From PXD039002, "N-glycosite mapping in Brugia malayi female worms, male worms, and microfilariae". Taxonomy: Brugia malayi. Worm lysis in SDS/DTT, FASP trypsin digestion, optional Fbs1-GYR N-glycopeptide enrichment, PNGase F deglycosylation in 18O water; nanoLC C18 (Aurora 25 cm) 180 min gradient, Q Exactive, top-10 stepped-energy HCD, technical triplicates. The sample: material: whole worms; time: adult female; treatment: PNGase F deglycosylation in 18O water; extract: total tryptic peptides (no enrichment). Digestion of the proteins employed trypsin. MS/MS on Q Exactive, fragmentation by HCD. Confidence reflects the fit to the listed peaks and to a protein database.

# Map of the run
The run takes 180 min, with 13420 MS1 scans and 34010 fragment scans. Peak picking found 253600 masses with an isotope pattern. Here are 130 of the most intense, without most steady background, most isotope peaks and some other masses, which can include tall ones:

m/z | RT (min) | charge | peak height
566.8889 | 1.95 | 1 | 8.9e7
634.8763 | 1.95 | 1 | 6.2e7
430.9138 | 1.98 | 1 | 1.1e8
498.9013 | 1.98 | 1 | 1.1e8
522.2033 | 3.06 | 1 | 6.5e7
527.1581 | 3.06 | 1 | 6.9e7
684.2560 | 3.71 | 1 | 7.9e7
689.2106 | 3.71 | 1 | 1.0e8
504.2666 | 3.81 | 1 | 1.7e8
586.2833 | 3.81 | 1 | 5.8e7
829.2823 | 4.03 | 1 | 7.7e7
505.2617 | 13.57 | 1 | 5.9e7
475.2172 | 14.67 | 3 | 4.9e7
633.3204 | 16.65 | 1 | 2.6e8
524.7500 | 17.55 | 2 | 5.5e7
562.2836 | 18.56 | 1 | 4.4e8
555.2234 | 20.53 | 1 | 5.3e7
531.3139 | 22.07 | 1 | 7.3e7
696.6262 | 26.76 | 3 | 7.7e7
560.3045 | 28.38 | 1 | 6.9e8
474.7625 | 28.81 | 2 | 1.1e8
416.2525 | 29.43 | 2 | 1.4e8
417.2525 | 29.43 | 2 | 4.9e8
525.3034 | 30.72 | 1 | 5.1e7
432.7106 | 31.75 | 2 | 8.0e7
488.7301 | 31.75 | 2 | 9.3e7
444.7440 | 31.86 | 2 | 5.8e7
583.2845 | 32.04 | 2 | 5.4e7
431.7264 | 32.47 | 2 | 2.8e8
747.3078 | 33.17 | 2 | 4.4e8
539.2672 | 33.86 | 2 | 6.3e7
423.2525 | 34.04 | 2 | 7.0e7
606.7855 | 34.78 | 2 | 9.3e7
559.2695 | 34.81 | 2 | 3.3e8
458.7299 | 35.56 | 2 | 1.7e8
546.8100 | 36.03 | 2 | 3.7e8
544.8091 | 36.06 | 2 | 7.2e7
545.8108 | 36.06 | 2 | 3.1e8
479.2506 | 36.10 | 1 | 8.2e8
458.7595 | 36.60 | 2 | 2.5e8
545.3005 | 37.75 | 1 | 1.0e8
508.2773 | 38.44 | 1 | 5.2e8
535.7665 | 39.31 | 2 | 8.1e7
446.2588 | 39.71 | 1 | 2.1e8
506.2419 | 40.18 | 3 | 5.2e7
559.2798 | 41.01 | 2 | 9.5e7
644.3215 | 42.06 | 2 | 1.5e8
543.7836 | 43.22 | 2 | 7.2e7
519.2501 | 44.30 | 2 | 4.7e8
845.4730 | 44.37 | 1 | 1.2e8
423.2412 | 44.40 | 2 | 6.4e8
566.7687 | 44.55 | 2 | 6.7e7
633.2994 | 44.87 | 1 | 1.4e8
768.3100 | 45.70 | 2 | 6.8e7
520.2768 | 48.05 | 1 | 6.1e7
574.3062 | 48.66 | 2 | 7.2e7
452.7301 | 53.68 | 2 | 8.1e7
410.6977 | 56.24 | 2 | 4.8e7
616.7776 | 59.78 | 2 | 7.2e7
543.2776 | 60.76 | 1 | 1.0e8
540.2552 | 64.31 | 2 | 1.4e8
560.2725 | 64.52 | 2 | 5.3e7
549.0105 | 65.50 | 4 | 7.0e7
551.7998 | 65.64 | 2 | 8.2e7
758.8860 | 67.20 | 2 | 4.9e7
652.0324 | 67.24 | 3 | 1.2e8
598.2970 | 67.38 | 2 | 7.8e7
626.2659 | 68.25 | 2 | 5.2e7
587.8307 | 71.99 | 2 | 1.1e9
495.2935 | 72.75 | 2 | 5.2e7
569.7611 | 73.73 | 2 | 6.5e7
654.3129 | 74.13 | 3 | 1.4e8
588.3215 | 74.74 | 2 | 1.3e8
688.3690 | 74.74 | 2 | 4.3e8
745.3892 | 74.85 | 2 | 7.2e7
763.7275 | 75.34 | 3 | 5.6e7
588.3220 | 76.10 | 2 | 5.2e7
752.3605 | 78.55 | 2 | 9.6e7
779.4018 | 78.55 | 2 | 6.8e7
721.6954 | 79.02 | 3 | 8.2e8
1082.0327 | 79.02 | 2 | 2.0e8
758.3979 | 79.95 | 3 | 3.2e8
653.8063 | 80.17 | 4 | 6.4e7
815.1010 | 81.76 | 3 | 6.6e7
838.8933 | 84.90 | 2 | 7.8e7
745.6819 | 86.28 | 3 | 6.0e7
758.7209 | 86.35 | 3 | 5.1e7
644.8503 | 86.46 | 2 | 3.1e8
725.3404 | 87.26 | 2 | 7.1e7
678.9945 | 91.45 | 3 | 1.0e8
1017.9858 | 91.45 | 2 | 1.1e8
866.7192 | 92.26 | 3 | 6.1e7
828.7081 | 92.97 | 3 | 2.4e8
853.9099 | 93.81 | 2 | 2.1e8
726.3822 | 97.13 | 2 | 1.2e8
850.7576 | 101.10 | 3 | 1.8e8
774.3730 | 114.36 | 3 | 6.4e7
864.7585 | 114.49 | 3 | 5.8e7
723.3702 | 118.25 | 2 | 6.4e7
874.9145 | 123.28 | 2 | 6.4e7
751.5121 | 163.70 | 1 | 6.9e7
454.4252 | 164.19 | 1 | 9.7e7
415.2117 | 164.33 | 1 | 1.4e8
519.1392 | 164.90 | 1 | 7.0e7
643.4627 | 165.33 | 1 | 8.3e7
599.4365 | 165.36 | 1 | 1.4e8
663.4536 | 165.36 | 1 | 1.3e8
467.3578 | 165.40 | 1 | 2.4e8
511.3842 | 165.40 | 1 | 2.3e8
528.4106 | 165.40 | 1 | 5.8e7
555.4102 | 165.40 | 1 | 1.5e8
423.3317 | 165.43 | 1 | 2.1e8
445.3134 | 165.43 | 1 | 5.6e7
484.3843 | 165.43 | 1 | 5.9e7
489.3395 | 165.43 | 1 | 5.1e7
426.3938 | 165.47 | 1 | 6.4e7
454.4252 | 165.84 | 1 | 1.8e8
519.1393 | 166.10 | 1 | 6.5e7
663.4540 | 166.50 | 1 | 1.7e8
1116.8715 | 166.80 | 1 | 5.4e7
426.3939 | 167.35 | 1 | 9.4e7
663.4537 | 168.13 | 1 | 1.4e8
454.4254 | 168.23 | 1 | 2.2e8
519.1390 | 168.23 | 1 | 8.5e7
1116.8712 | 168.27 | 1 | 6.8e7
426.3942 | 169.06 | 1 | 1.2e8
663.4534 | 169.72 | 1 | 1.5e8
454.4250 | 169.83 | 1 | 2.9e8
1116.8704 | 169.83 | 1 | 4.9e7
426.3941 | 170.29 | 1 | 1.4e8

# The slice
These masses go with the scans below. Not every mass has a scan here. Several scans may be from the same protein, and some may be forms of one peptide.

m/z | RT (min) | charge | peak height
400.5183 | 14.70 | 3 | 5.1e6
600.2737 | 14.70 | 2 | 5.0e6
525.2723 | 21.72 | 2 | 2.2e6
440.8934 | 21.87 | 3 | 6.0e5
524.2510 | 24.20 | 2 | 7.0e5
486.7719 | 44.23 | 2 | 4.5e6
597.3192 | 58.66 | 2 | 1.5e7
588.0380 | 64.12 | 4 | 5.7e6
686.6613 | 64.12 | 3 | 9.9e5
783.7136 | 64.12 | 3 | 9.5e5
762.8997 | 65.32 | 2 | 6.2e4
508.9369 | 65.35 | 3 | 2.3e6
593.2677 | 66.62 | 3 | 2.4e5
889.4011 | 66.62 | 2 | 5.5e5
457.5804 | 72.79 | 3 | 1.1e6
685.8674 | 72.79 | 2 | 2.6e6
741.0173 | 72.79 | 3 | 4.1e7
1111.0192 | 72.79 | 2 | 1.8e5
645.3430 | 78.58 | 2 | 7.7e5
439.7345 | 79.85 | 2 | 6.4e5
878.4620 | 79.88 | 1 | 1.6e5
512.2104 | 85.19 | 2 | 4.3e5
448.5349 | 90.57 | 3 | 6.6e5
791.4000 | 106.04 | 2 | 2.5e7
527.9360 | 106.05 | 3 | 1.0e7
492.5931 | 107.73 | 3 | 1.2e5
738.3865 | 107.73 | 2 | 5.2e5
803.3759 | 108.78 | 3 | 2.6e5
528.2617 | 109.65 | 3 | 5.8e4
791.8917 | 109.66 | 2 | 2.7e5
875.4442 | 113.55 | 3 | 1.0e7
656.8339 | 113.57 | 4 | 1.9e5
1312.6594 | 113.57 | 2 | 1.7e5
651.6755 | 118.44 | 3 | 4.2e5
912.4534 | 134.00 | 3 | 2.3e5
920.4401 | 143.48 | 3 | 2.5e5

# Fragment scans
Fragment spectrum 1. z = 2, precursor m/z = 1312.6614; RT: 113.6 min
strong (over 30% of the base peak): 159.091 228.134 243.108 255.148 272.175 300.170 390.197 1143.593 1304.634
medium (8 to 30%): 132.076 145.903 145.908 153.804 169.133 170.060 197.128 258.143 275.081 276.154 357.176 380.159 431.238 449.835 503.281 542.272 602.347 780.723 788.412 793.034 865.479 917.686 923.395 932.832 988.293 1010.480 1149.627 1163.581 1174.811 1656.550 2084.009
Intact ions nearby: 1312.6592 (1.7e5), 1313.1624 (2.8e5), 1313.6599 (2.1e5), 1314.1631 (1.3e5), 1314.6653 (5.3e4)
Explained peaks:
276.154  y2
390.197  y3
503.281  y4
602.347  y5
788.412  y7
1143.593  y11
300.170  b2
542.272  b4
258.143  y2-H2O
272.175  a2
243.108  GNA internal
357.176  LNE internal
159.091  immonium W
Shortlist: {"WLNQPVLNEC[Carbamidomethyl]NIGNALGEVINEK": "90%"}
From: Bm3210 (bma-sip-1.3, A0A0K0JDW5)

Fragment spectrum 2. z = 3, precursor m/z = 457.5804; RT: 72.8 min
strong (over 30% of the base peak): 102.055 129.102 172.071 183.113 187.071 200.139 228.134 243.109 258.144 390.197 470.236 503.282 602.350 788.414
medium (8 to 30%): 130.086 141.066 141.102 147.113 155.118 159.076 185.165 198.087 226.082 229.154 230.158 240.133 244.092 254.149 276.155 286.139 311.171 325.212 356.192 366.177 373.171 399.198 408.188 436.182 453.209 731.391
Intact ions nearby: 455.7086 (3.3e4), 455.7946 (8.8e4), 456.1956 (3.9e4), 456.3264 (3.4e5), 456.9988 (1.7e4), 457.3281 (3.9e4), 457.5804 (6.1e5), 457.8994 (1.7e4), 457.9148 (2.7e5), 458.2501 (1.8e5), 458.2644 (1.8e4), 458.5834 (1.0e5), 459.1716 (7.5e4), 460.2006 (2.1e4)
Relative to scan 1, the neutral mass is about 1253.59 Da lighter. The peaks in common include scan 1's y2, y3, y4, y5 and y7.
Explained peaks:
147.113  y1
276.155  y2
390.197  y3
503.282  y4
602.350  y5
731.391  y6
788.414  y7
228.134  b2
399.198  b4
470.236  b5
129.102  y1-H2O
130.086  y1-NH3
258.144  y2-H2O
373.171  y3-NH3
453.209  b5-NH3
200.139  a2
159.076  GE-CO internal
172.071  GN internal
187.071  GE internal
226.082  NE-H2O internal
243.109  GNA internal
244.092  NE internal
286.139  GEV internal
356.192  IGNA internal
102.055  immonium E
Shortlist: {"NIGNALGEVINEK": "99%"}
From: Bm3210 (bma-sip-1.3, A0A0K0JDW5)

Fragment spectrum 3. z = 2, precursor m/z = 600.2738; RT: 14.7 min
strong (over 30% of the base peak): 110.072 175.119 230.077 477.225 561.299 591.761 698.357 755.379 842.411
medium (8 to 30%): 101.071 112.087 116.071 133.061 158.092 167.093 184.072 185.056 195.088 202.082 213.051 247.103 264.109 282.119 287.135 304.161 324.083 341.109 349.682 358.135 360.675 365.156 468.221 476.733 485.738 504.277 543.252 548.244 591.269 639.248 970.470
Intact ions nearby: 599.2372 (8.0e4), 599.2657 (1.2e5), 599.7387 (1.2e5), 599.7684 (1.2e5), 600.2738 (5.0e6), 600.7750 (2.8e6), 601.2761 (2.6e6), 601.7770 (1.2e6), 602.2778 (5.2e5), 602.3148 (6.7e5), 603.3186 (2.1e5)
Explained peaks:
175.119  y1
304.161  y2
504.277  y4
561.299  y5
698.357  y6
349.682  y6(2+)
755.379  y7
842.411  y8
970.470  y9
485.738  y9(2+)
543.252  y10(2+)
230.077  b2
358.135  b3
639.248  b6
158.092  y1-NH3
287.135  y2-NH3
476.733  y9-H2O(2+)
477.225  y9-NH3(2+)
213.051  b2-NH3
341.109  b3-NH3
202.082  a2
591.269  precursor-H2O(2+)
591.761  precursor-NH3(2+)
167.093  GH-CO internal
195.088  GH internal
264.109  SGH-H2O internal
282.119  SGH internal
101.071  immonium Q
110.072  immonium H
112.087  immonium R-NH3
Shortlist: {"NDQSGHGSIER": "99%"}
From: Bm3210 (bma-sip-1.3, A0A0K0JDW5)

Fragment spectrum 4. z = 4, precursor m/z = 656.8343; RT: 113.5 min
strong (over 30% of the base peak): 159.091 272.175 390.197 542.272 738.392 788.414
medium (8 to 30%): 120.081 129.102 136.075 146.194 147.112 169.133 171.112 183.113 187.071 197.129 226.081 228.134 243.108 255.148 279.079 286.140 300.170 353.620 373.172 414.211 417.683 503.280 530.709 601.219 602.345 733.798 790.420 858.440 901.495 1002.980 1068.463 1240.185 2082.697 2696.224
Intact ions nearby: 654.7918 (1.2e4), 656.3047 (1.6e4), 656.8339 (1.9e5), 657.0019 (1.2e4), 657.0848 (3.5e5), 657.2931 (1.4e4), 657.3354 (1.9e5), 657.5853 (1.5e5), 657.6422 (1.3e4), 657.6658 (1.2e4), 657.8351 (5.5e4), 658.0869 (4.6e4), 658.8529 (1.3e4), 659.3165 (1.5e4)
The same neutral mass as scan 1, at another charge and at about the same time. Shared peaks include that scan's b2, b4, y3, y4, y5 and y7.
Explained peaks:
147.112  y1
390.197  y3
503.280  y4
602.345  y5
788.414  y7
901.495  y8
300.170  b2
414.211  b3
542.272  b4
738.392  b6
129.102  y1-H2O
373.172  y3-NH3
272.175  a2
169.133  PV-CO internal
171.112  IG internal
187.071  GE internal
197.129  PV internal
228.134  LN internal
243.108  NQ internal
286.140  GEV internal
159.091  immonium W
Shortlist: {"WLNQPVLNEC[Carbamidomethyl]NIGNALGEVINEK": "90%"}
From: Bm3210 (bma-sip-1.3, A0A0K0JDW5)

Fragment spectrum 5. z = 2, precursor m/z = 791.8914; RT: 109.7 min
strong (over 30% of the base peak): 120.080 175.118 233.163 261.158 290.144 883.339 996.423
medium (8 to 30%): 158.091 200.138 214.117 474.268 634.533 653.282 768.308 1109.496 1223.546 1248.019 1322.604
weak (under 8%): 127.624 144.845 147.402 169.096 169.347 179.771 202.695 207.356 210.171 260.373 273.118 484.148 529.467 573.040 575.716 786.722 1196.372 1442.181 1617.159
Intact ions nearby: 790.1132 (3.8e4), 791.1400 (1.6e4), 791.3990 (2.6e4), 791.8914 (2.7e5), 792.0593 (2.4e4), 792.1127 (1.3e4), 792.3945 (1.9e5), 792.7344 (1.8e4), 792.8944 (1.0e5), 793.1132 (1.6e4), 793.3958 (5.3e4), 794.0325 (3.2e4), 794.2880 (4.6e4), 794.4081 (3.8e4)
Explained peaks:
175.118  y1
290.144  y2
653.282  y5
768.308  y6
883.339  y7
996.423  y8
1109.496  y9
1223.546  y10
1322.604  y11
261.158  b2
474.268  b4
158.091  y1-NH3
273.118  y2-NH3
233.163  a2
214.117  VN internal
120.080  immonium F
Shortlist: {"FIVNLLDN[Deamidated]TFDDR": "98%"}
From: Bm3210 (bma-sip-1.3, A0A0K0JDW5)

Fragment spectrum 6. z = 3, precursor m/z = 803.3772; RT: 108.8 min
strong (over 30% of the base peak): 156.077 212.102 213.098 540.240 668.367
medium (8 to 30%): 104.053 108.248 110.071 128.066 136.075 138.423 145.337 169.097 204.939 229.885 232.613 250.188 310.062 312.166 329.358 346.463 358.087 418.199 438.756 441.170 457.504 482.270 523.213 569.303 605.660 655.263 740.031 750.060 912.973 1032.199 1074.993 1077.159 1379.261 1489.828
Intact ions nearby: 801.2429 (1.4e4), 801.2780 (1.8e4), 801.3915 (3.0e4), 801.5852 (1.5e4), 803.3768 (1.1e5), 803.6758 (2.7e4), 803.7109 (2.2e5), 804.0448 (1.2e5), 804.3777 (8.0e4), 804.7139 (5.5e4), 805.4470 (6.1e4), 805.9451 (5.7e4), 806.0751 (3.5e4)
Explained peaks:
156.077  y1
213.098  y2
312.166  y3
482.270  y5
569.303  y6
668.367  y7
441.170  b5
540.240  b6
655.263  b7
523.213  b6-NH3
212.102  PN internal
104.053  immonium M
110.071  immonium H
Shortlist: {"DGGPNVDPNNLSGGMTDVVSGLVGH": "90%"}
From: Bm2028, isoform f; Bm2028, isoform g (Bma-clp-1.1, A0A4E9F8K5)

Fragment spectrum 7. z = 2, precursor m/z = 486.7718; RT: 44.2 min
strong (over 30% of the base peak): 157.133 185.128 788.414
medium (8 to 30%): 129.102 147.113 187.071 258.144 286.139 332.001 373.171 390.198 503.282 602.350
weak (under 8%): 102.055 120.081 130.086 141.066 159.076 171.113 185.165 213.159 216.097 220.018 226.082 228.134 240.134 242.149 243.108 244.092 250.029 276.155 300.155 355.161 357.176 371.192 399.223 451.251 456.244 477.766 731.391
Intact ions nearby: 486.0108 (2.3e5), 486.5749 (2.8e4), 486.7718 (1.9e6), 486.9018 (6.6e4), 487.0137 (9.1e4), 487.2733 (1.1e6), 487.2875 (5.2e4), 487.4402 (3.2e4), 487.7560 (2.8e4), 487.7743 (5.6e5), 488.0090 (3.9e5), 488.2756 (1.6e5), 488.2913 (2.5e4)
Compared with scan 2, the neutral mass is about 398.19 Da lighter. Shared peaks include scan 2's y1, y2, y3, y4, y5, y6 and y7.
Explained peaks:
147.113  y1
276.155  y2
390.198  y3
503.282  y4
602.350  y5
731.391  y6
788.414  y7
451.251  y8(2+)
185.128  b2
242.149  b3
371.192  b4
129.102  y1-H2O
130.086  y1-NH3
258.144  y2-H2O
373.171  y3-NH3
157.133  a2
477.766  precursor-H2O(2+)
159.076  GE-CO internal
171.113  LG internal
185.165  VI-CO internal
187.071  GE internal
213.159  VI internal
216.097  NE-CO internal
226.082  NE-H2O internal
228.134  IN internal
244.092  NE internal
286.139  GEV internal
300.155  LGE internal
357.176  INE internal
399.223  LGEV internal
456.244  EVIN internal
102.055  immonium E
Shortlist: {"ALGEVINEK": "99%"}
From: Bm3210 (bma-sip-1.3, A0A0K0JDW5)

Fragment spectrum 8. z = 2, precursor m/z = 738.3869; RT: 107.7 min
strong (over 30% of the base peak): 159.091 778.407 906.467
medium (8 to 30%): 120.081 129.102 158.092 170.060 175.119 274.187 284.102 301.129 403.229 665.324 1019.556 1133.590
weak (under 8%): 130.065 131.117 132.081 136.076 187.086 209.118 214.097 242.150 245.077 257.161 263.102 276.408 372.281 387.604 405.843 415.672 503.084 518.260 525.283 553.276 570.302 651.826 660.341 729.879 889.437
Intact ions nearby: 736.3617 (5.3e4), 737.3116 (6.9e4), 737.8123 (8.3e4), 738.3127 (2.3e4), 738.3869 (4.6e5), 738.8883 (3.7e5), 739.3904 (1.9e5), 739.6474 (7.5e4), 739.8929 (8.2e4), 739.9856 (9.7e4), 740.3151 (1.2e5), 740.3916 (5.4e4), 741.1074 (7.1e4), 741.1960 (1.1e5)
Explained peaks:
175.119  y1
274.187  y2
403.229  y3
518.260  y4
665.324  y5
778.407  y6
906.467  y7
1019.556  y8
1133.590  y9
660.341  y10(2+)
570.302  b5
158.092  y1-NH3
257.161  y2-NH3
889.437  y7-NH3
651.826  y10-NH3(2+)
553.276  b5-NH3
129.102  a2
729.879  precursor-NH3(2+)
242.150  LQ internal
245.077  DE internal
263.102  FD internal
301.129  WN internal
120.081  immonium F
159.091  immonium W
Shortlist: {"GVWNLQIFDEVR": "99%"}
From: Signal peptidase complex catalytic subunit SEC11 (bma-sec-11, A0A0J9Y5K5)

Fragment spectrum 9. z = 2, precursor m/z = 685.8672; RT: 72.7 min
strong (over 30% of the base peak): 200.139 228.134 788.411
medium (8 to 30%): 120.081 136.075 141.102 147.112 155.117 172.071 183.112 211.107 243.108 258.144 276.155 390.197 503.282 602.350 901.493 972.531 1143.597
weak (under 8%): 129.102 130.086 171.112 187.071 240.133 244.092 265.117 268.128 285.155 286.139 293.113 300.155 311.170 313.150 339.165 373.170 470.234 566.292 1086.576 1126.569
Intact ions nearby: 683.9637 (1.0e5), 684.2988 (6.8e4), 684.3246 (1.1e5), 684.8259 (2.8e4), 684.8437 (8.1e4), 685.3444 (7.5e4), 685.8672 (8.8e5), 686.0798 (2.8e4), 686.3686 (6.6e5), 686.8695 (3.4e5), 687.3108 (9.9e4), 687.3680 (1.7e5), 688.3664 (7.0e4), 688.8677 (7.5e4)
The same neutral mass as scan 2, at another charge and at about the same time. Shared peaks include that scan's b2, b5, y1, y2, y3, y4, y5 and y7.
Explained peaks:
147.112  y1
276.155  y2
390.197  y3
503.282  y4
602.350  y5
788.411  y7
901.493  y8
972.531  y9
1086.576  y10
1143.597  y11
228.134  b2
285.155  b3
470.234  b5
129.102  y1-H2O
130.086  y1-NH3
258.144  y2-H2O
373.170  y3-NH3
1126.569  y11-NH3
211.107  b2-NH3
268.128  b3-NH3
566.292  b6-NH3
200.139  a2
171.112  IG internal
172.071  GN internal
187.071  GE internal
243.108  GNA internal
244.092  NE internal
286.139  GEV internal
300.155  LGE internal
Shortlist: {"NIGNALGEVINEK": "99%"}
From: Bm3210 (bma-sip-1.3, A0A0K0JDW5)

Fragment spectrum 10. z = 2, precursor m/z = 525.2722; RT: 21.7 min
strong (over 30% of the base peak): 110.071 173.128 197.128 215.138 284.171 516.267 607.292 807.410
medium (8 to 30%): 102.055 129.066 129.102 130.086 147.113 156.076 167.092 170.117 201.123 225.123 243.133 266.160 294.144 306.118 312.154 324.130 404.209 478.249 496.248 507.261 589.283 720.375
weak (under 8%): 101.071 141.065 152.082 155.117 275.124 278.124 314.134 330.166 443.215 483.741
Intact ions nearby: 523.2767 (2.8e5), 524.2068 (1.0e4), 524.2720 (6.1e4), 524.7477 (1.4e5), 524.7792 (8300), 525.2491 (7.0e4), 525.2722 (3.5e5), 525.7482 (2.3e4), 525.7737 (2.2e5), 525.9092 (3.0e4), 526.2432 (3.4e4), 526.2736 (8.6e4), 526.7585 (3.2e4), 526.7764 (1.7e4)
Explained peaks:
147.113  y1
284.171  y2
478.249  y4
607.292  y5
720.375  y6
807.410  y7
404.209  y7(2+)
243.133  b2
330.166  b3
129.102  y1-H2O
130.086  y1-NH3
266.160  y2-H2O
589.283  y5-H2O
225.123  b2-H2O
312.154  b3-H2O
443.215  b8-H2O(2+)
102.055  a1
215.138  a2
516.267  precursor-H2O(2+)
173.128  LS-CO internal
201.123  LS internal
275.124  HH internal
306.118  EGH-H2O internal
324.130  EGH internal
110.071  immonium H
Shortlist: {"ELSIEGHHK": "99%"}
From: Bm3210 (bma-sip-1.3, A0A0K0JDW5)

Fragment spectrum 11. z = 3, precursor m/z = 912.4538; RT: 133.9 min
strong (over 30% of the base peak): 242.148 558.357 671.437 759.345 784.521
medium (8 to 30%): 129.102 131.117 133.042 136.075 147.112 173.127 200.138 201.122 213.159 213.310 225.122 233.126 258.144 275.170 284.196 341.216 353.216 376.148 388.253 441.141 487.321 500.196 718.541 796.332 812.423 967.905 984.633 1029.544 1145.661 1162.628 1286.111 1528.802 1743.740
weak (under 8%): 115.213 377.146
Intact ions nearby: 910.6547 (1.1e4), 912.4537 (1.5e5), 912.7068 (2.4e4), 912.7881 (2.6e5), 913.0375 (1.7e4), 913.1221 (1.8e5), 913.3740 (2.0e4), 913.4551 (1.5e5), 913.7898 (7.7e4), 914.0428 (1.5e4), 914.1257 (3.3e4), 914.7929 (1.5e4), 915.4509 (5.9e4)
Explained peaks:
147.112  y1
275.170  y2
388.253  y3
487.321  y4
558.357  y5
671.437  y6
784.521  y7
984.633  y9
242.148  b2
341.216  b3
759.345  b7
129.102  y1-H2O
258.144  y2-NH3
225.122  b2-NH3
173.127  VT-CO internal
201.122  VT internal
213.159  VI internal
284.196  IAV internal
376.148  DPY internal
133.042  immonium C(cam)
136.075  immonium Y
Shortlist: {"IQVTDSDPYDDDNLC[Carbamidomethyl]TVIIAVLQK": "90%"}
From: Bm2028, isoform f; Bm2028, isoform g (Bma-clp-1.1, A0A4E9F8K5)

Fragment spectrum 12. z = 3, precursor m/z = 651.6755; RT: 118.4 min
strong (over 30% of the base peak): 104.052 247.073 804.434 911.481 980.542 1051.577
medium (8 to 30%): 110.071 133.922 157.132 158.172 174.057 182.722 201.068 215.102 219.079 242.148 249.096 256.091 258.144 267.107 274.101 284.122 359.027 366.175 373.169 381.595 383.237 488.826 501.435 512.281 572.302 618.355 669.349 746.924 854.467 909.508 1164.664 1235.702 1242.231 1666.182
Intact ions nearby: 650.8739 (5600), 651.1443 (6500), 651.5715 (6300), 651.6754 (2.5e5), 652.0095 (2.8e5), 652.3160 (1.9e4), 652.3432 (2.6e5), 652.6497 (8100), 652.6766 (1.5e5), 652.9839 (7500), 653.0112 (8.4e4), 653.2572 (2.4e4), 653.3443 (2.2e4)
Explained peaks:
383.237  y3
512.281  y4
909.508  y8
980.542  y9
1051.577  y10
1164.664  y11
1235.702  y12
618.355  y12(2+)
746.924  y15(2+)
804.434  y16(2+)
911.481  y18(2+)
247.073  b2
219.079  a2
215.102  DV internal
242.148  AVA internal
249.096  EH-H2O internal
256.091  DSA-H2O internal
258.144  SAV internal
267.107  EH internal
274.101  DSA internal
366.175  VEH internal
373.169  VDSA internal
104.052  immonium M
110.071  immonium H
Shortlist: {"MDVDSAVALAAANLVEHVK": "99%"}
From: Bm9184, isoform f (Bm9184, A0A1I9G0S9)

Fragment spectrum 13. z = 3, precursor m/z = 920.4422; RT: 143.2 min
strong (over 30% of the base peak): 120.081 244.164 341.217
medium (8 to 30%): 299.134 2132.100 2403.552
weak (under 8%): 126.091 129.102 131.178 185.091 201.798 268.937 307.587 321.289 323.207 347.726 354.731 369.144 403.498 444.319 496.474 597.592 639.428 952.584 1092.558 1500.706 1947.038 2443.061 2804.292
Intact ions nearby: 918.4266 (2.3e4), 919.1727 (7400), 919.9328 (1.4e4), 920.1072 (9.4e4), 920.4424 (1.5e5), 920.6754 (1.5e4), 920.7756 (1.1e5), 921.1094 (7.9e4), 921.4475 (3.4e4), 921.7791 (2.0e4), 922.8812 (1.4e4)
Explained peaks:
244.164  y2
341.217  y3
1092.558  y9
129.102  y1-H2O
323.207  y3-H2O
299.134  b4-H2O
120.081  immonium F
Shortlist: {"GGTTSEALEDFTGGLTEFFDLTQPPK isolated at M+1": "60%", "another sequence or form": "40%"}
From: Bm2028, isoform f; Bm2028, isoform g (Bma-clp-1.1, A0A4E9F8K5), if the peptide is right

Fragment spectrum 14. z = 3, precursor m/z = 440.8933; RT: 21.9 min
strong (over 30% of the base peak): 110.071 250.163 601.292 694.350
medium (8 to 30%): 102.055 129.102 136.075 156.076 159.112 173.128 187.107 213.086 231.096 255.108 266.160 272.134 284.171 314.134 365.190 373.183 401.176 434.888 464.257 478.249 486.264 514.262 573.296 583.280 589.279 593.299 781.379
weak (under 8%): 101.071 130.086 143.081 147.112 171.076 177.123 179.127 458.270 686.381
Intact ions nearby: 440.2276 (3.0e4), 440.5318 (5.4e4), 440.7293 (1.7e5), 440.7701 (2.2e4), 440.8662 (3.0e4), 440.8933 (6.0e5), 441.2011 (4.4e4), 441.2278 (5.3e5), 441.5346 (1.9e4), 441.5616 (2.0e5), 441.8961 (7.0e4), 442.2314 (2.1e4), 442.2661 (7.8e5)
Relative to scan 10, the neutral mass is about 271.13 Da heavier. The peaks in common include scan 10's y1, y2 and y4. Shifted by that mass: scan 10's b2 to 514.262 (b4 here), b3 to 601.292 (b5 here).
Explained peaks:
147.112  y1
284.171  y2
478.249  y4
272.134  b2
401.176  b3
514.262  b4
601.292  b5
129.102  y1-H2O
130.086  y1-NH3
266.160  y2-H2O
589.279  y5-H2O
255.108  b2-NH3
583.280  b5-H2O
373.183  a3
486.264  a4
573.296  a5
434.888  precursor-H2O(3+)
102.055  immonium E
110.071  immonium H
Shortlist: {"DRELSIEGHHK": "99%"}
From: Bm3210 (bma-sip-1.3, A0A0K0JDW5)

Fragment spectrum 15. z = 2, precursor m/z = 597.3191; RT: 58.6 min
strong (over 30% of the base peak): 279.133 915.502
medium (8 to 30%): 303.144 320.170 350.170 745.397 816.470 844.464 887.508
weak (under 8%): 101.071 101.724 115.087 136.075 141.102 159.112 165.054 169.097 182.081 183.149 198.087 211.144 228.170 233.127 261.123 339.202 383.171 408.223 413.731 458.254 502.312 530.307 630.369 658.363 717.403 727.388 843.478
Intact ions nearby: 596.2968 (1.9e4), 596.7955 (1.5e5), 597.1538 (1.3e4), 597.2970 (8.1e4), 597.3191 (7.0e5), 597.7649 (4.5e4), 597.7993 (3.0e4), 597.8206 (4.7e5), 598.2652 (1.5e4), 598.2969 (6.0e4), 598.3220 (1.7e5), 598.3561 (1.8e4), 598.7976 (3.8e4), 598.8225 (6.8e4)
Explained peaks:
182.081  y1
279.133  y2
350.170  y3
320.170  b2
530.307  b4
658.363  b5
745.397  b6
844.464  b7
915.502  b8
458.254  b8(2+)
261.123  y2-H2O
303.144  b2-NH3
727.388  b6-H2O
413.731  b7-H2O(2+)
502.312  a4
630.369  a5
717.403  a6
816.470  a7
887.508  a8
141.102  AP-CO internal
169.097  AP internal
183.149  PL-CO internal
211.144  PL internal
339.202  PLQ internal
101.071  immonium Q
136.075  immonium Y
Shortlist: {"YRPLQSVAPY": "99%"}
From: Bm3210 (bma-sip-1.3, A0A0K0JDW5)

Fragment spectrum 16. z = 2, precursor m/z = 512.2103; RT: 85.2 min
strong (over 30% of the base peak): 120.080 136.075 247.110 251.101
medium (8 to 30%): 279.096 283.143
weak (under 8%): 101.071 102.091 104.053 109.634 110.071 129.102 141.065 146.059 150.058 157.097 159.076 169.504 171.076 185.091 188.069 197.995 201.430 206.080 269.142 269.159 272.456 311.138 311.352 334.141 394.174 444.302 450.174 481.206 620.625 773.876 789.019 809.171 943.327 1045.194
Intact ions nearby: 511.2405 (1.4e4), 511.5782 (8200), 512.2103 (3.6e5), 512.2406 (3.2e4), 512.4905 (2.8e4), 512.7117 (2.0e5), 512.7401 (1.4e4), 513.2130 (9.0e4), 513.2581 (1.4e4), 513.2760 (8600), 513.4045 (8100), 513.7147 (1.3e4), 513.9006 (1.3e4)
Explained peaks:
150.058  y1
247.110  y2
334.141  y3
279.096  b2
251.101  a2
157.097  SP-CO internal
185.091  SP internal
283.143  YF-CO internal
311.138  YF internal
104.053  immonium M
120.080  immonium F
136.075  immonium Y
Shortlist: {"DYFYTSPM": "90%"}
From: Bm3210 (bma-sip-1.3, A0A0K0JDW5)

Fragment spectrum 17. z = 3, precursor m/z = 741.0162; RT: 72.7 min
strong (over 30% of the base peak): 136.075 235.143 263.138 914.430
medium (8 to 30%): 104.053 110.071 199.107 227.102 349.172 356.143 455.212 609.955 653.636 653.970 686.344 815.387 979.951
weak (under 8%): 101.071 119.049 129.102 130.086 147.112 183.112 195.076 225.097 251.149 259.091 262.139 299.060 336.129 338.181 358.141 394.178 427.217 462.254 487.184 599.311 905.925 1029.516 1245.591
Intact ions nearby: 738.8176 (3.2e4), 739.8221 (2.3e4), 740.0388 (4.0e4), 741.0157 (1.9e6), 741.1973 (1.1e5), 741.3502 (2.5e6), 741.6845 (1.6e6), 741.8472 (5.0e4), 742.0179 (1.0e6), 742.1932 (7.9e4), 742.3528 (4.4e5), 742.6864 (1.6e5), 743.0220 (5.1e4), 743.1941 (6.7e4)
Explained peaks:
147.112  y1
262.139  y2
349.172  y3
462.254  y4
599.311  y5
686.344  y6
815.387  y7
1029.516  y9
1245.591  y11
914.430  y16(2+)
609.955  y16(3+)
979.951  y17(2+)
653.636  y17(3+)
263.138  b2
394.178  b3
129.102  y1-H2O
130.086  y1-NH3
905.925  y16-NH3(2+)
235.143  a2
199.107  PE-CO internal
225.097  SH internal
227.102  PE internal
251.149  HL internal
259.091  EE internal
338.181  SHL internal
356.143  PEE internal
358.141  MPE internal
455.212  PEEV internal
487.184  MPEE internal
101.071  immonium Q
104.053  immonium M
110.071  immonium H
136.075  immonium Y
653.970  y17(3+) 13C
Shortlist: {"YVMPEEVQTDTIESHLSDK": "99%"}
From: Bm3210 (bma-sip-1.3, A0A0K0JDW5)

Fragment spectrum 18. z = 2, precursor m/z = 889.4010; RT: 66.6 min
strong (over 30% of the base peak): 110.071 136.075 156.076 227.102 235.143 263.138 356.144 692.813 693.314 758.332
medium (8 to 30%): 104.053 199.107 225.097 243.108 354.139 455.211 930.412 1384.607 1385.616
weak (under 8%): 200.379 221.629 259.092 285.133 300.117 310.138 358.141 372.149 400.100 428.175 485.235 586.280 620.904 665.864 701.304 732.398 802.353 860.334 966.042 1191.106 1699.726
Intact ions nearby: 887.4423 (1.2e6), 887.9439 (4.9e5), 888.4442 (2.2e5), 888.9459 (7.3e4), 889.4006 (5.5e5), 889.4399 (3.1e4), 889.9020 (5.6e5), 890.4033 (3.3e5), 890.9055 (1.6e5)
Against scan 17, the neutral mass is about 443.24 Da lighter. Recurring here: that scan's b2. Moved by the same mass: that scan's y5 to 156.076 (y1 here), y6 to 243.108 (y2 here), y7 to 372.149 (y3 here), y9 to 586.280 (y5 here), y11 to 802.353 (y7 here).
Explained peaks:
156.076  y1
243.108  y2
372.149  y3
485.235  y4
586.280  y5
701.304  y6
802.353  y7
930.412  y8
1384.607  y12
692.813  y12(2+)
758.332  y13(2+)
263.138  b2
225.097  y2-H2O
354.139  y3-H2O
235.143  a2
199.107  PE-CO internal
227.102  PE internal
259.092  EE internal
356.144  PEE internal
358.141  MPE internal
455.211  PEEV internal
104.053  immonium M
110.071  immonium H
136.075  immonium Y
693.314  y12(2+) 13C
1385.616  y12 13C
Shortlist: {"YVMPEEVQTDTIESH": "99%"}
From: Bm3210 (bma-sip-1.3, A0A0K0JDW5)

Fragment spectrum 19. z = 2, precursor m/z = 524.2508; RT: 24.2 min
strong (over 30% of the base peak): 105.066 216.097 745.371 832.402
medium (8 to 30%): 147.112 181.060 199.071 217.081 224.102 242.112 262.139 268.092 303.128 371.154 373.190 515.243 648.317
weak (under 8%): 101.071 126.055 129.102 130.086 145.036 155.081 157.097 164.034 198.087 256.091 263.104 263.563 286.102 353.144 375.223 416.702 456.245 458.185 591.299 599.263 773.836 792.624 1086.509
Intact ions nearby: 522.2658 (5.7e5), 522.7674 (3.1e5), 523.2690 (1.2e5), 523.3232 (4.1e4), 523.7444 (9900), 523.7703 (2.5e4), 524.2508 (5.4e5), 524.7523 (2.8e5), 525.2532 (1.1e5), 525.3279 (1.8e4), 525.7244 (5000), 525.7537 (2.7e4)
Explained peaks:
147.112  y1
262.139  y2
745.371  y7
373.190  y7(2+)
832.402  y8
416.702  y8(2+)
216.097  b2
303.128  b3
129.102  y1-H2O
130.086  y1-NH3
198.087  b2-H2O
199.071  b2-NH3
286.102  b3-NH3
101.071  a1
515.243  precursor-H2O(2+)
Shortlist: {"QSSDSAIPDK": "45%", "another sequence or form": "55%"}
From: Uncharacterized protein (Bma-hum-6, A0A4E9EWR5), if the peptide is right

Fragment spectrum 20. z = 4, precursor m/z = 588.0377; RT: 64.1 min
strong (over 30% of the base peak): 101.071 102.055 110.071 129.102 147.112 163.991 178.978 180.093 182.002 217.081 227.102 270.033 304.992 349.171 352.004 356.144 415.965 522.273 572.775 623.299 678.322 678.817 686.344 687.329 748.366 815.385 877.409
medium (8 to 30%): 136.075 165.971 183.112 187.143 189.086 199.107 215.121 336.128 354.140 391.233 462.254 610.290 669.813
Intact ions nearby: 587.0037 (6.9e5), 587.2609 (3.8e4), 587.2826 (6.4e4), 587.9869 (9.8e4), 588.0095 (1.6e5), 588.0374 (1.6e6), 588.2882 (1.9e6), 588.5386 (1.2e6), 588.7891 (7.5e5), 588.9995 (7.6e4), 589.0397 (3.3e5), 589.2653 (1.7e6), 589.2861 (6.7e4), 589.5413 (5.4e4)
Against scan 17, this peptide measures about 128.09 Da heavier. Recurring here: that scan's y1, y3, y4, y6 and y7. Shifted by that mass: that scan's b2 to 391.233 (b3 here), b3 to 522.273 (b4 here).
Explained peaks:
147.112  y1
349.171  y3
462.254  y4
686.344  y6
815.385  y7
572.775  y10(2+)
623.299  y11(2+)
687.329  y12(2+)
391.233  b3
522.273  b4
748.366  b6
877.409  b7
129.102  y1-H2O
678.322  y12-H2O(2+)
678.817  y12-NH3(2+)
189.086  TD-CO internal
199.107  PE-CO internal
217.081  TD internal
227.102  PE internal
336.128  ESH-H2O internal
354.140  ESH internal
356.144  PEE internal
101.071  immonium Q
102.055  immonium E
110.071  immonium H
136.075  immonium Y
Shortlist: {"KYVMPEEVQTDTIESHLSDK": "99%"}
From: Bm3210 (bma-sip-1.3, A0A0K0JDW5)

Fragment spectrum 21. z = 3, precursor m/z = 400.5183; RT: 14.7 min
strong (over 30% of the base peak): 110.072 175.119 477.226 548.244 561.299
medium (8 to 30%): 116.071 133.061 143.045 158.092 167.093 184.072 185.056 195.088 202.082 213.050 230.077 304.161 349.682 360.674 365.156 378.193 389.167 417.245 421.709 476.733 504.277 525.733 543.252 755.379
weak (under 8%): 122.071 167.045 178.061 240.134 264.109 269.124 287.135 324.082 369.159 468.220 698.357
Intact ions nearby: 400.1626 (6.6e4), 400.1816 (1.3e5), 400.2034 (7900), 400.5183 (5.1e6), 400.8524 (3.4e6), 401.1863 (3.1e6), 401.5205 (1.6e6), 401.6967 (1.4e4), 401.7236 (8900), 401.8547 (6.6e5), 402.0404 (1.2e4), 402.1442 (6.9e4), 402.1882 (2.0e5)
The same neutral mass as scan 3, at another charge and at about the same time. The peaks in common include that scan's y1, y2, y4, y5, y6, y6(2+), y7 and y10(2+).
Explained peaks:
175.119  y1
304.161  y2
417.245  y3
504.277  y4
561.299  y5
698.357  y6
349.682  y6(2+)
755.379  y7
378.193  y7(2+)
421.709  y8(2+)
543.252  y10(2+)
230.077  b2
158.092  y1-NH3
287.135  y2-NH3
476.733  y9-H2O(2+)
477.226  y9-NH3(2+)
213.050  b2-NH3
202.082  a2
167.093  GH-CO internal
195.088  GH internal
110.072  immonium H
Shortlist: {"NDQSGHGSIER": "99%"}
From: Bm3210 (bma-sip-1.3, A0A0K0JDW5)

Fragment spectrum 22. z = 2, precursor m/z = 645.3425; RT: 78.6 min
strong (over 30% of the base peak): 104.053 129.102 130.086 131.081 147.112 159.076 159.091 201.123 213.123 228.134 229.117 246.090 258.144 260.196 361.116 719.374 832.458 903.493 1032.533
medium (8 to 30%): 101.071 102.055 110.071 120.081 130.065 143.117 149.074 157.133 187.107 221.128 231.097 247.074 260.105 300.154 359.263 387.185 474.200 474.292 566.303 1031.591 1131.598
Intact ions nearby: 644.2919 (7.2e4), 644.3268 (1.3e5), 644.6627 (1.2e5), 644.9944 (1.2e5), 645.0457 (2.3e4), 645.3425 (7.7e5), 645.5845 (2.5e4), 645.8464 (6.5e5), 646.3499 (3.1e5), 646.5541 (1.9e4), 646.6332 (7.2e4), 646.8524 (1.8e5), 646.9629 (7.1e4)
Explained peaks:
147.112  y1
260.196  y2
359.263  y3
474.292  y4
719.374  y6
832.458  y7
903.493  y8
1032.533  y9
1131.598  y10
566.303  y10(2+)
159.076  b2
258.144  b3
387.185  b4
129.102  y1-H2O
130.086  y1-NH3
131.081  a2
201.123  VE-CO internal
228.134  LN internal
229.117  VE internal
246.090  NM internal
247.074  MD internal
300.154  AVE internal
361.116  NMD internal
474.200  LNMD internal
102.055  immonium E
104.053  immonium M
Shortlist: {"SAVEALNMDVLK": "99%"}
From: Uncharacterized protein (Bm8950, A0A4E9FC71)

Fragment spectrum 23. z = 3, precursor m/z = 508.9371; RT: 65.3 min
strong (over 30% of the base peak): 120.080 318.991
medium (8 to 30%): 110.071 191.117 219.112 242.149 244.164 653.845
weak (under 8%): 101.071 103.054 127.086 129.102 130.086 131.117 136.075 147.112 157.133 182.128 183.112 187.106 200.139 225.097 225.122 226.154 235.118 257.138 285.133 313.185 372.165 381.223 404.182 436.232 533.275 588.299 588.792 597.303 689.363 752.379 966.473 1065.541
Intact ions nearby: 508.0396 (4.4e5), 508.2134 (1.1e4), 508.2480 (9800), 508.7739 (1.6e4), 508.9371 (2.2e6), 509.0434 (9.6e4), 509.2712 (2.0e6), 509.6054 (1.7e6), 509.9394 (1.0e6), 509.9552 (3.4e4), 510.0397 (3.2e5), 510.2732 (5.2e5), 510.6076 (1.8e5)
Explained peaks:
147.112  y1
244.164  y2
381.223  y3
191.117  y3(2+)
752.379  y6
966.473  y8
1065.541  y9
533.275  y9(2+)
597.303  y10(2+)
653.845  y11(2+)
436.232  y11(3+)
689.363  y12(2+)
219.112  b2
129.102  y1-H2O
130.086  y1-NH3
226.154  y2-H2O
588.299  y10-H2O(2+)
588.792  y10-NH3(2+)
187.106  VS internal
225.097  SH internal
235.118  HP internal
242.149  IQ internal
257.138  HF-CO internal
285.133  HF internal
313.185  AIQ internal
372.165  SHF internal
101.071  immonium Q
110.071  immonium H
120.080  immonium F
Shortlist: {"FAIQVDVSHFHPK": "99%"}
From: Bm3210 (bma-sip-1.3, A0A0K0JDW5)

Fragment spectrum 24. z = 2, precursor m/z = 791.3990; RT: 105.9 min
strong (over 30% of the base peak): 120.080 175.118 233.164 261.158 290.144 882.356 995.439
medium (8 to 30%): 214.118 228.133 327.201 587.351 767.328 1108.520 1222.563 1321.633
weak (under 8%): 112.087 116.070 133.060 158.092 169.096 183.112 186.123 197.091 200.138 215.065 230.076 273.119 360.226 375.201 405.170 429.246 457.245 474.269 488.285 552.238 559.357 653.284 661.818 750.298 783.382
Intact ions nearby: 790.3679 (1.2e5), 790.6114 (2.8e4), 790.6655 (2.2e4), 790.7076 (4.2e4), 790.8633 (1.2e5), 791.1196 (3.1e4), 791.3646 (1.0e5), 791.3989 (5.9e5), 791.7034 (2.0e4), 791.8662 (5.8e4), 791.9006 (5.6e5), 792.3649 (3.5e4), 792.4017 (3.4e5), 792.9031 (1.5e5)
Compared with scan 5, the neutral mass is about 0.98 Da lighter. The peaks in common include that scan's b2, b4, y1, y2 and y5. Shifted by that mass: that scan's y6 to 767.328, y7 to 882.356, y8 to 995.439, y9 to 1108.520, y10 to 1222.563.
Explained peaks:
175.118  y1
290.144  y2
405.170  y3
552.238  y4
653.284  y5
767.328  y6
882.356  y7
995.439  y8
1108.520  y9
1222.563  y10
1321.633  y11
261.158  b2
360.226  b3
474.269  b4
587.351  b5
158.092  y1-NH3
273.119  y2-NH3
750.298  y6-NH3
457.245  b4-NH3
233.164  a2
559.357  a5
186.123  VN-CO internal
200.138  NL-CO internal
214.118  VN internal
228.133  NL internal
230.076  DN internal
327.201  IVN internal
112.087  immonium R-NH3
120.080  immonium F
Shortlist: {"FIVNLLDNTFDDR": "99%"}
From: Bm3210 (bma-sip-1.3, A0A0K0JDW5)

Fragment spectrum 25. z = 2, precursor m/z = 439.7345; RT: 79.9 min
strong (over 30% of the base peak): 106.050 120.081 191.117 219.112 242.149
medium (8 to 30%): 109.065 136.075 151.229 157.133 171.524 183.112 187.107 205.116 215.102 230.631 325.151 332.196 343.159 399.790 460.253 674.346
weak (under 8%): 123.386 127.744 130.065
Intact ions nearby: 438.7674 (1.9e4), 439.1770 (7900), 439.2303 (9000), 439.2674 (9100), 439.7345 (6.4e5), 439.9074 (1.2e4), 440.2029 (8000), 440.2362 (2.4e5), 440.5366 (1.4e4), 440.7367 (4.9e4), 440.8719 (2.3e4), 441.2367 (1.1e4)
Explained peaks:
106.050  y1
205.116  y2
219.112  b2
332.196  b3
460.253  b4
674.346  b6
187.107  y2-H2O
191.117  a2
215.102  VD internal
242.149  IQ internal
343.159  QVD internal
120.081  immonium F
Shortlist: {"FAIQVDVS": "99%"}
From: Bm3210 (bma-sip-1.3, A0A0K0JDW5)

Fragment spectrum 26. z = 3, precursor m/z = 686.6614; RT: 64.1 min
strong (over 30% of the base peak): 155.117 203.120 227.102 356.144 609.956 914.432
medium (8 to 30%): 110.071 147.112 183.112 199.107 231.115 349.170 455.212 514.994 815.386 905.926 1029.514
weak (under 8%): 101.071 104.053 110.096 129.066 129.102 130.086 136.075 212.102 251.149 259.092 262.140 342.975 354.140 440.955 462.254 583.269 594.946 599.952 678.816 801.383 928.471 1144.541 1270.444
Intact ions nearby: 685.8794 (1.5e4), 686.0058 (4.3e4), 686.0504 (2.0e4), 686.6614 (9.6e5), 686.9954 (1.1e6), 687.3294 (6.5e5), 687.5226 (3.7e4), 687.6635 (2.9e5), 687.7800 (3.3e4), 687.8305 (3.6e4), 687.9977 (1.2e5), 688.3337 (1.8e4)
Compared with scan 17, this peptide measures about 163.06 Da lighter. The peaks in common include scan 17's y1, y2, y3, y4, y7, y9 and y16(3+). Moved by the same mass: that scan's b3 to 231.115 (b2 here).
Explained peaks:
147.112  y1
262.140  y2
349.170  y3
462.254  y4
815.386  y7
928.471  y8
1029.514  y9
1144.541  y10
801.383  y14(2+)
609.956  y16(3+)
231.115  b2
914.432  b8
129.102  y1-H2O
130.086  y1-NH3
678.816  y12-NH3(2+)
905.926  y16-NH3(2+)
203.120  a2
199.107  PE-CO internal
227.102  PE internal
251.149  HL internal
259.092  EE internal
354.140  ESH internal
356.144  PEE internal
455.212  PEEV internal
583.269  PEEVQ internal
101.071  immonium Q
104.053  immonium M
110.071  immonium H
Shortlist: {"VMPEEVQTDTIESHLSDK": "99%"}
From: Bm3210 (bma-sip-1.3, A0A0K0JDW5)

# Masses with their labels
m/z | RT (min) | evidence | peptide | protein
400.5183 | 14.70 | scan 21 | NDQSGHGSIER | bma-sip-1.3
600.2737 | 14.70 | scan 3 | NDQSGHGSIER | bma-sip-1.3
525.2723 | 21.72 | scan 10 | ELSIEGHHK | bma-sip-1.3
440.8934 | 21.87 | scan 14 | DRELSIEGHHK | bma-sip-1.3
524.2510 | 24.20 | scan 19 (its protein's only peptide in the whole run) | QSSDSAIPDK (only a guess) | Bma-hum-6, if the peptide is right (rests on one peptide)
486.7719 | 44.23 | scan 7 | ALGEVINEK | bma-sip-1.3
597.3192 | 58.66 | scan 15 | YRPLQSVAPY | bma-sip-1.3
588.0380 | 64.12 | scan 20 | KYVMPEEVQTDTIESHLSDK | bma-sip-1.3
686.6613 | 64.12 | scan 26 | VMPEEVQTDTIESHLSDK | bma-sip-1.3
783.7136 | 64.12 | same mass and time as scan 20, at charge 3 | KYVMPEEVQTDTIESHLSDK | bma-sip-1.3
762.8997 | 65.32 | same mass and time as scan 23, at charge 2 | FAIQVDVSHFHPK | bma-sip-1.3
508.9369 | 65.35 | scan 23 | FAIQVDVSHFHPK | bma-sip-1.3
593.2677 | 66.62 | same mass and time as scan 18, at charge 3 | YVMPEEVQTDTIESH | bma-sip-1.3
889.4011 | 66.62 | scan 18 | YVMPEEVQTDTIESH | bma-sip-1.3
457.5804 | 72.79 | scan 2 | NIGNALGEVINEK | bma-sip-1.3
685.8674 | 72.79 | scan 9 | NIGNALGEVINEK | bma-sip-1.3
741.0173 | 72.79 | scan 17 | YVMPEEVQTDTIESHLSDK | bma-sip-1.3
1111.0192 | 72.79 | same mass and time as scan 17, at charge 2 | YVMPEEVQTDTIESHLSDK | bma-sip-1.3
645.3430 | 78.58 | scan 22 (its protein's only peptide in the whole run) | SAVEALNMDVLK | Uncharacterized protein (A0A4E9FC71) (rests on one peptide)
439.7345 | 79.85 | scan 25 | FAIQVDVS | bma-sip-1.3
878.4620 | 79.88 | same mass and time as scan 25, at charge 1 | FAIQVDVS | bma-sip-1.3
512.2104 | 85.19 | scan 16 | DYFYTSPM | bma-sip-1.3
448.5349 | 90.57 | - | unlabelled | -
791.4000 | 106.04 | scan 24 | FIVNLLDNTFDDR | bma-sip-1.3
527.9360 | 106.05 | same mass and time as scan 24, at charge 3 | FIVNLLDNTFDDR | bma-sip-1.3
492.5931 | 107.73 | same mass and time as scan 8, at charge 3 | GVWNLQIFDEVR | bma-sec-11
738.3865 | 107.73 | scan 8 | GVWNLQIFDEVR | bma-sec-11
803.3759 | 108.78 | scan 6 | DGGPNVDPNNLSGGMTDVVSGLVGH | Bma-clp-1.1
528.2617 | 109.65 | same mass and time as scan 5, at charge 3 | FIVNLLDN[Deamidated]TFDDR | bma-sip-1.3
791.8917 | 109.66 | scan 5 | FIVNLLDN[Deamidated]TFDDR | bma-sip-1.3
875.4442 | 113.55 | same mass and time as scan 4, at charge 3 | WLNQPVLNEC[Carbamidomethyl]NIGNALGEVINEK | bma-sip-1.3
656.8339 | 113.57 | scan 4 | WLNQPVLNEC[Carbamidomethyl]NIGNALGEVINEK | bma-sip-1.3
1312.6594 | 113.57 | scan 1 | WLNQPVLNEC[Carbamidomethyl]NIGNALGEVINEK | bma-sip-1.3
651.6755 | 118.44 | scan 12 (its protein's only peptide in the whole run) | MDVDSAVALAAANLVEHVK | Bm9184, isoform f (A0A1I9G0S9) (rests on one peptide)
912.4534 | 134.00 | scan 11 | IQVTDSDPYDDDNLC[Carbamidomethyl]TVIIAVLQK | Bma-clp-1.1
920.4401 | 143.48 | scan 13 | GGTTSEALEDFTGGLTEFFDLTQPPK isolated at M+1 (uncertain) | Bma-clp-1.1, if the peptide is right

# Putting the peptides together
- Scans 1, 2, 3, 4, 5, 7, 9, 10, 14, 15, 16, 17, 18, 20, 21, 23, 24, 25 and 26: 15 peptides of Bm3210 (bma-sip-1.3, A0A0K0JDW5). These scans cover residues 10-17, 20-65, 68-80, 88-98, 101-111 and 116-135 of its 177 residues.
- Scans 6 and 11: 2 peptides of Bm2028, isoform f; Bm2028, isoform g (Bma-clp-1.1, A0A4E9F8K5). These scans cover residues 306-330 and 773-796 of its 889 residues. Scan 13 may belong here too.